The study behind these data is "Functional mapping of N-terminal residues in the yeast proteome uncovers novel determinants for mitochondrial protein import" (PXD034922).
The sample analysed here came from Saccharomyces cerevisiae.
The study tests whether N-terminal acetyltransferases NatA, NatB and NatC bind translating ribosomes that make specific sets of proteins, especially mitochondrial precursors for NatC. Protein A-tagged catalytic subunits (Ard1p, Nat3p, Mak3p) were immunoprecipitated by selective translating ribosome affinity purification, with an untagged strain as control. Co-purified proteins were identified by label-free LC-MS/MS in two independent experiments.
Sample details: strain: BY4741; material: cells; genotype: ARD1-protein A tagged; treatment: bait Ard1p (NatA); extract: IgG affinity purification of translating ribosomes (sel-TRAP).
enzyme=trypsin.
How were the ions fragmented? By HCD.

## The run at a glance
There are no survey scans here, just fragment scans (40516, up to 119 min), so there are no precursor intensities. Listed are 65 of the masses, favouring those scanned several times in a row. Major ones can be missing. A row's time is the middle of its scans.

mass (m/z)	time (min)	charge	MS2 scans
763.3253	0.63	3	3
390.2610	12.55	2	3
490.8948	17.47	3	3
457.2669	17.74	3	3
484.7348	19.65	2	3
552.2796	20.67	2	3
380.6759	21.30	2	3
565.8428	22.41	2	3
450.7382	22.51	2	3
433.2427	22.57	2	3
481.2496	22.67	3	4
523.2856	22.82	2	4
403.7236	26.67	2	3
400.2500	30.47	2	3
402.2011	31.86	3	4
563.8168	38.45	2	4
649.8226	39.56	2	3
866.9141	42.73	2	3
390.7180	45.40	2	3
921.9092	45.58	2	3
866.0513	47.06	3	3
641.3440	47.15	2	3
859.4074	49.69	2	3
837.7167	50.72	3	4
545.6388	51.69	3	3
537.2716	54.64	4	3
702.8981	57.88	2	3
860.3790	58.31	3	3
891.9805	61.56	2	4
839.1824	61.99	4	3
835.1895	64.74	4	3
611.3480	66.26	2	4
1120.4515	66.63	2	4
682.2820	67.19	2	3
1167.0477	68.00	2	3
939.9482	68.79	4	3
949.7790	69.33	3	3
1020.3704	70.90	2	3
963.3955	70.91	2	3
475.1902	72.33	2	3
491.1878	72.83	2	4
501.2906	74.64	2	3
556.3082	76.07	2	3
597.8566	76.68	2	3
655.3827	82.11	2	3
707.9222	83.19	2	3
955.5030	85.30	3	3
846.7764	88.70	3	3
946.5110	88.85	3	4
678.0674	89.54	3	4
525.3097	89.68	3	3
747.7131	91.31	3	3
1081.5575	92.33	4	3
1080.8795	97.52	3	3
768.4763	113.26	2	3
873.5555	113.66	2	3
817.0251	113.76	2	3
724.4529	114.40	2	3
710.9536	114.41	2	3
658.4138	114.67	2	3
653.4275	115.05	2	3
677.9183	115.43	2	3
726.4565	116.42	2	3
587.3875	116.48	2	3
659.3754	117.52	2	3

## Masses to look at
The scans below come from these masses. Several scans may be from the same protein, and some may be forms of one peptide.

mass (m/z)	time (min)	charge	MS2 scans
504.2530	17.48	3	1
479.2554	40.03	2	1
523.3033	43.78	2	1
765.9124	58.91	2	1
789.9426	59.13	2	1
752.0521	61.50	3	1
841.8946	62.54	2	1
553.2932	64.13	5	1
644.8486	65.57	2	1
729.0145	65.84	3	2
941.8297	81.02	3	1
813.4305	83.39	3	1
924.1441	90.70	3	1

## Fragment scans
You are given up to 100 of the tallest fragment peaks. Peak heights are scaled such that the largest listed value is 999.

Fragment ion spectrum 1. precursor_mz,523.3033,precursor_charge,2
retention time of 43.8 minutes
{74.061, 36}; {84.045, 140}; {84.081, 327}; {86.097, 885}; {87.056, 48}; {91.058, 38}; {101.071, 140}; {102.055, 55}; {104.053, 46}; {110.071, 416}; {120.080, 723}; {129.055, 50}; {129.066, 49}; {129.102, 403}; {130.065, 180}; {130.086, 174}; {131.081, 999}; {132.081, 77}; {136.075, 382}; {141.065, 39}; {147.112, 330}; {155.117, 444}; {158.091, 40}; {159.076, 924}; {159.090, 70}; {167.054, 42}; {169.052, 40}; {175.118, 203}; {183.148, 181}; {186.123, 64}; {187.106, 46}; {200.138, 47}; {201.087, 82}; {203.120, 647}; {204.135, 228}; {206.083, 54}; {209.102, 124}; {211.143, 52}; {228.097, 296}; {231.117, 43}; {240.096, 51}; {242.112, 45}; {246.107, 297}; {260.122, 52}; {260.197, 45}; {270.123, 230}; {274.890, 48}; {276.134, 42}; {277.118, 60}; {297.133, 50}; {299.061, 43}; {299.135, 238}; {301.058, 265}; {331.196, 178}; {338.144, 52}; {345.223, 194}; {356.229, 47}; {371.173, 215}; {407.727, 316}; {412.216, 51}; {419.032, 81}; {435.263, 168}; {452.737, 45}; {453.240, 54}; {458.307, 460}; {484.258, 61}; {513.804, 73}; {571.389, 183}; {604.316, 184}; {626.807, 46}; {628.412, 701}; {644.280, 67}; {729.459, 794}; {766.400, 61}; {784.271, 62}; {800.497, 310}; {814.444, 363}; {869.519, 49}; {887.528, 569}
Interpretation: SASATGILGLR
Estimated probability: 0.99
Peak assignments: 74.061 is T immonium | 86.097 is L/I immonium | 131.081 is a2 | 141.065 is b2-H2O | 158.091 is y1-NH3 | 159.076 is b2 | 175.118 is y1 | 228.097 is b3-H2O | 242.112 is internal-SAT-H2O | 246.107 is b3 | 260.122 is internal-SAT | 299.135 is b4-H2O | 345.223 is y3 | 356.229 is y7-H2O++ | 435.263 is y9-H2O++ | 458.307 is y4 | 571.389 is y5 | 628.412 is y6 | 729.459 is y7 | 800.497 is y8 | 869.519 is y9-H2O | 887.528 is y9

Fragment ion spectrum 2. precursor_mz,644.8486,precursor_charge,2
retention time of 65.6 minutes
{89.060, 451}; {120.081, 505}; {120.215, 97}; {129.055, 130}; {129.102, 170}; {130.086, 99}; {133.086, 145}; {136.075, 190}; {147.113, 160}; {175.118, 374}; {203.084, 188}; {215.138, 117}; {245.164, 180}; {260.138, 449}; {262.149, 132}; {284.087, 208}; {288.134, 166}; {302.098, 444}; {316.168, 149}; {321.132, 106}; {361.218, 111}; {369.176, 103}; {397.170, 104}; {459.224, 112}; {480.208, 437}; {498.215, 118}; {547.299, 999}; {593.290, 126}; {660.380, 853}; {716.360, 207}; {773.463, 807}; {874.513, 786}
Interpretation: EGDLTLIWVSR
Estimated probability: 0.99
Peak assignments: 175.118 is y1 | 215.138 is internal-LT | 262.149 is y2 | 284.087 is b3-H2O | 302.098 is b3 | 361.218 is y3 | 397.170 is b4-H2O | 498.215 is b5-H2O | 547.299 is y4 | 660.380 is y5 | 773.463 is y6 | 874.513 is y7

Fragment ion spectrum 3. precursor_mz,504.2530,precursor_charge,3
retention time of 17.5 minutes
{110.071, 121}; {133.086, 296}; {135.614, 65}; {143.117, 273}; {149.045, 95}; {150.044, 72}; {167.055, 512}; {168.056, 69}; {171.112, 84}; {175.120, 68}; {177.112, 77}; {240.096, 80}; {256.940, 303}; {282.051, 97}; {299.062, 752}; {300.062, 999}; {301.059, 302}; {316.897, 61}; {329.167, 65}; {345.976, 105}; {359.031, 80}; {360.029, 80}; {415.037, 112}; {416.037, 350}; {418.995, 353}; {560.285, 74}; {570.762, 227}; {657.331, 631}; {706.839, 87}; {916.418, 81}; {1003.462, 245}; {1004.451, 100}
Interpretation: VASLHSQMPQQER
Estimated probability: 0.99
Peak assignments: 110.071 is H immonium | 143.117 is a2 | 171.112 is b2 | 175.120 is y1 | 329.167 is y5++ | 560.285 is y4 | 570.762 is y9++ | 657.331 is y5 | 916.418 is y7 | 1003.462 is y8

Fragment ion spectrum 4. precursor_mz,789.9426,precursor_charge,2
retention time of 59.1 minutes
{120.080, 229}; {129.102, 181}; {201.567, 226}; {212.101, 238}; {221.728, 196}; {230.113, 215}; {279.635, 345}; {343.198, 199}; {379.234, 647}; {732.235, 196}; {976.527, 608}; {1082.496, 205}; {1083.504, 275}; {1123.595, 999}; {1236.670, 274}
Interpretation: QTLLFTATITDQVK
Estimated probability: 0.90
Peak assignments: 120.080 is F immonium | 129.102 is y1-H2O | 212.101 is b2-H2O | 230.113 is b2 | 343.198 is b3 | 976.527 is y9 | 1123.595 is y10 | 1236.670 is y11

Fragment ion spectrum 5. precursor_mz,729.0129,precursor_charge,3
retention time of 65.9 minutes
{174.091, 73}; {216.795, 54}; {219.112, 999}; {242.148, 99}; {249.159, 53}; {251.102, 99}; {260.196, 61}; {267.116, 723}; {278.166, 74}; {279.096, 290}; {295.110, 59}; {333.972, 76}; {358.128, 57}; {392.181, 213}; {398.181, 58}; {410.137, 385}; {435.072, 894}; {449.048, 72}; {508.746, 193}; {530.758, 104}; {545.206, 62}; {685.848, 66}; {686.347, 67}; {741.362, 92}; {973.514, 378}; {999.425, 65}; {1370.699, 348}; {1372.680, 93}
Interpretation: YMDYIQPYHPMGWELLK via the M+1 peak
Estimated probability: 0.80
Peak assignments: 260.196 is y2 | 267.116 is a2 | 295.110 is b2 | 392.181 is internal-DYI | 398.181 is internal-PYH | 410.137 is b3 | 685.848 is y11++ | 686.347 is y11++ iso1 | 741.362 is y12-NH3++ | 973.514 is y8 | 1370.699 is y11

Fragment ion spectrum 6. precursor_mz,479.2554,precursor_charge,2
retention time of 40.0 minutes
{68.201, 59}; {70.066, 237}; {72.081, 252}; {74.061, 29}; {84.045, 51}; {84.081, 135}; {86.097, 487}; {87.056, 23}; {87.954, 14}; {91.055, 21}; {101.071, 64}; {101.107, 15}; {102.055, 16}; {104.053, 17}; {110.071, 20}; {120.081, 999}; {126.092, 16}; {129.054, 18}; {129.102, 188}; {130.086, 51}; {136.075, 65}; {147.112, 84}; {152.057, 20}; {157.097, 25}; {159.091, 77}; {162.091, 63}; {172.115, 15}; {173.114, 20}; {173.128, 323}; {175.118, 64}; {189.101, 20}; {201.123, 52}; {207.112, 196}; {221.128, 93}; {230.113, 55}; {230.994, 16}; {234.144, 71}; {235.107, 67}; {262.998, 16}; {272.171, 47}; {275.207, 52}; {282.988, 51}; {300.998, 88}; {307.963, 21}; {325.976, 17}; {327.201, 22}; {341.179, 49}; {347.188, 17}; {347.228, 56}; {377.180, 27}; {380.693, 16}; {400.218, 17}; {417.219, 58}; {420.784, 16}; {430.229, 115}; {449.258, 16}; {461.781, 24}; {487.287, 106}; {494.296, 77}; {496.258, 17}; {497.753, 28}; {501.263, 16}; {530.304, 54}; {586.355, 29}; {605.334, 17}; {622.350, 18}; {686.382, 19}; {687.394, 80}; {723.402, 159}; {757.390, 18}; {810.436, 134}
Interpretation: FSTQFLSK
Estimated probability: 0.99
Peak assignments: 74.061 is T immonium | 84.045 is Q-NH3 immonium | 84.081 is K-NH3 immonium | 86.097 is L/I immonium | 101.071 is Q immonium | 101.107 is K immonium | 120.081 is F immonium | 129.102 is y1-H2O | 130.086 is y1-NH3 | 147.112 is y1 | 173.128 is internal-LS-CO | 201.123 is internal-LS | 207.112 is a2 | 230.113 is internal-TQ | 234.144 is y2 | 235.107 is b2 | 347.228 is y3 | 377.180 is internal-TQF | 494.296 is y4 | 605.334 is y5-NH3 | 622.350 is y5 | 723.402 is y6 | 810.436 is y7

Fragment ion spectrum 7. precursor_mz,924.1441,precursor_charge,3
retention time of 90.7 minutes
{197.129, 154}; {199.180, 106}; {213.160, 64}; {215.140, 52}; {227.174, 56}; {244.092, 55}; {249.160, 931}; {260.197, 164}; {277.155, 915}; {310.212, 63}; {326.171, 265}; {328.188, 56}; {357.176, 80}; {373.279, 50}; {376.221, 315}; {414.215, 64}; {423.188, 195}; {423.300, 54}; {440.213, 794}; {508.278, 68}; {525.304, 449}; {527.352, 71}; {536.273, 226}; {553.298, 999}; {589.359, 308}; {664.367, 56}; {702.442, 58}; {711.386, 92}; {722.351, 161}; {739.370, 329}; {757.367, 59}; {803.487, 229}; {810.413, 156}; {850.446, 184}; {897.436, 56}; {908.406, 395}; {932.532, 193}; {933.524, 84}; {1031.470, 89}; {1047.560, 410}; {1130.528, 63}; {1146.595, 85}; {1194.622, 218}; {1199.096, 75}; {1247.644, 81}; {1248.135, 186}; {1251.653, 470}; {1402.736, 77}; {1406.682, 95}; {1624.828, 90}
Interpretation: YIVLDEGDKLMELGFDETISEIIK
Estimated probability: 0.99
Peak assignments: 197.129 is internal-TI-H2O | 199.180 is internal-II-CO | 213.160 is internal-IV | 215.140 is internal-TI | 227.174 is internal-II | 249.160 is a2 | 260.197 is y2 | 277.155 is b2 | 328.188 is internal-VLD | 373.279 is y3 | 376.221 is b3 | 589.359 is y5 | 702.442 is y6 | 803.487 is y7 | 932.532 is y8 | 1047.560 is y9 | 1146.595 is b10 | 1194.622 is y10 | 1247.644 is y22++ | 1248.135 is y22++ iso1 | 1251.653 is y11 | 1406.682 is b12 | 1624.828 is y14

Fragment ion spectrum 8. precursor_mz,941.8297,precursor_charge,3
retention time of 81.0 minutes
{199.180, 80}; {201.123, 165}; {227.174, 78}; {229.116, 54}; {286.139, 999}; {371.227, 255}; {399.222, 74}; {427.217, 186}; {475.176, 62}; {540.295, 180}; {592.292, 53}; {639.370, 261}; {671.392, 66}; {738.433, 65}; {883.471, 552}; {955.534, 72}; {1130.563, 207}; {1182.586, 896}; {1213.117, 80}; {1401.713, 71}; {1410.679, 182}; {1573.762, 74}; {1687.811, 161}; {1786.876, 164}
Interpretation: GLDIPTVELVVNYDIPSDPDVFIHR
Estimated probability: 0.90
Peak assignments: 201.123 is internal-TV | 229.116 is internal-LD | 286.139 is b3 | 371.227 is a4 | 399.222 is b4 | 427.217 is internal-DIPT | 639.370 is internal-PTVELV | 671.392 is y5 | 883.471 is y7 | 1182.586 is y10 | 1213.117 is y21++ | 1410.679 is y12 | 1573.762 is y13 | 1687.811 is y14 | 1786.876 is y15

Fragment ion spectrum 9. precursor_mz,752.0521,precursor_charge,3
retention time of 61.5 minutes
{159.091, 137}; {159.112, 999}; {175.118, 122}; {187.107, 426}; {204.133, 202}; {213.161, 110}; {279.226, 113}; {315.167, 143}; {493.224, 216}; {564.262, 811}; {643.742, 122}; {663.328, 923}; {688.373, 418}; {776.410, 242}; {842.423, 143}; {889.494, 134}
Interpretation: SVQWAPHEYGPLLLVASSDGK
Estimated probability: 0.90
Peak assignments: 159.091 is W immonium | 159.112 is a2 | 187.107 is b2 | 204.133 is y2 | 315.167 is b3 | 493.224 is y5 | 564.262 is y6 | 663.328 is y7 | 776.410 is y8 | 889.494 is y9

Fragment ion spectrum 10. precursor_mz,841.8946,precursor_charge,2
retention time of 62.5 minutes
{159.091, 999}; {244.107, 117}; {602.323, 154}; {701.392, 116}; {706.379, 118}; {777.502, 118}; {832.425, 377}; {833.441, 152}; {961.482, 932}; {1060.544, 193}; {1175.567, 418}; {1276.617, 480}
Interpretation: YGWTDVEMVEIQGR
Estimated probability: 0.99
Peak assignments: 159.091 is W immonium | 244.107 is internal-GW | 602.323 is y5 | 701.392 is y6 | 832.425 is y7 | 961.482 is y8 | 1060.544 is y9 | 1175.567 is y10 | 1276.617 is y11

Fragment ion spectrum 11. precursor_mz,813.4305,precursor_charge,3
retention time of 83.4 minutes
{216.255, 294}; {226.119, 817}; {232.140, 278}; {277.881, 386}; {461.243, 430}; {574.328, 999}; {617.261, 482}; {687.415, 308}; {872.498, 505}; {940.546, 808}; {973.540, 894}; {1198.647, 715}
Interpretation: LVSMSIFTVFDPQTGQILTQGR
Estimated probability: 0.90
Peak assignments: 226.119 is internal-PQ | 232.140 is y2 | 461.243 is y4 | 574.328 is y5 | 687.415 is y6 | 872.498 is y8 | 973.540 is y9 | 1198.647 is y11

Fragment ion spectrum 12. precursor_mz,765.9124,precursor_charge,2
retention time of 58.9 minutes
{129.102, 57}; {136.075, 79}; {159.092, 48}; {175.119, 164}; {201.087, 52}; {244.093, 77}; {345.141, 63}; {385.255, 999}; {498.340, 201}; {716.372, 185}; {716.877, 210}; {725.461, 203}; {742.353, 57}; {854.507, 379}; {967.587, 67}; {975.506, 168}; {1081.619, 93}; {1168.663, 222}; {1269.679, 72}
Interpretation: SSSTSNLENLIPLR
Estimated probability: 0.99
Peak assignments: 175.119 is y1 | 244.093 is b3-H2O | 345.141 is b4-H2O | 385.255 is y3 | 498.340 is y4 | 725.461 is y6 | 854.507 is y7 | 967.587 is y8 | 1081.619 is y9 | 1168.663 is y10

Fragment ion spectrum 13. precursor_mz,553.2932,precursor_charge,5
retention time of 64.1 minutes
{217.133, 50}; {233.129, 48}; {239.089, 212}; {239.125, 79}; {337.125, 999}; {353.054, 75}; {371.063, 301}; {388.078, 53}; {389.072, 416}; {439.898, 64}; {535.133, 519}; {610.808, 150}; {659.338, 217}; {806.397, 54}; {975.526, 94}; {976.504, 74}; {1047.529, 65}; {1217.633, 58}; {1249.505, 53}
Interpretation: GLDLPHVGSVIELDPPFAVEDHLHR
Estimated probability: 0.90
Peak assignments: 439.898 is y11+++ | 610.808 is y10++ | 659.338 is y11++ | 806.397 is y6 | 975.526 is b10 | 976.504 is y8 | 1217.633 is b12

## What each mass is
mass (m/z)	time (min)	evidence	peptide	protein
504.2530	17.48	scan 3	VASLHSQMPQQER	DBP8
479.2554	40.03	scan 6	FSTQFLSK	NNF2
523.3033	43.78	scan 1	SASATGILGLR	BUL1
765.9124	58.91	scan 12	SSSTSNLENLIPLR	BUL1
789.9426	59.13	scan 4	QTLLFTATITDQVK	DBP8
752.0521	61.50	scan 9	SVQWAPHEYGPLLLVASSDGK	SEC13
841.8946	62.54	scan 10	YGWTDVEMVEIQGR	GCD14
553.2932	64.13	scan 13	GLDLPHVGSVIELDPPFAVEDHLHR	DBP7
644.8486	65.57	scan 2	EGDLTLIWVSR	GCD14
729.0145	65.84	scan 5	YMDYIQPYHPMGWELLK via the M+1 peak (uncertain)	DBP7, if the peptide is right
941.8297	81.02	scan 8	GLDIPTVELVVNYDIPSDPDVFIHR	DBP8
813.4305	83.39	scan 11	LVSMSIFTVFDPQTGQILTQGR	GCR2
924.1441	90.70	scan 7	YIVLDEGDKLMELGFDETISEIIK	DBP7

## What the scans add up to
- Scans 1 and 12: 2 peptides of Ubiquitin ligase-binding protein BUL1 (BUL1, P48524). These scans cover residues 68-78 and 193-206 of its 976 residues.
- Scans 2 and 10: 2 peptides of tRNA (adenine(58)-N(1))-methyltransferase catalytic subunit TRM61 (GCD14, P46959). These scans cover residues 15-25 and 246-259 of its 383 residues.
- Scans 3, 4 and 8: 3 peptides of ATP-dependent RNA helicase DBP8 (DBP8, P38719). These scans cover residues 183-196, 281-293 and 317-341 of its 431 residues.
- Scans 7 and 13: 2 peptides of ATP-dependent RNA helicase DBP7 (DBP7, P36120). These scans cover residues 303-326 and 526-550 of its 742 residues. Scan 5 may belong here too.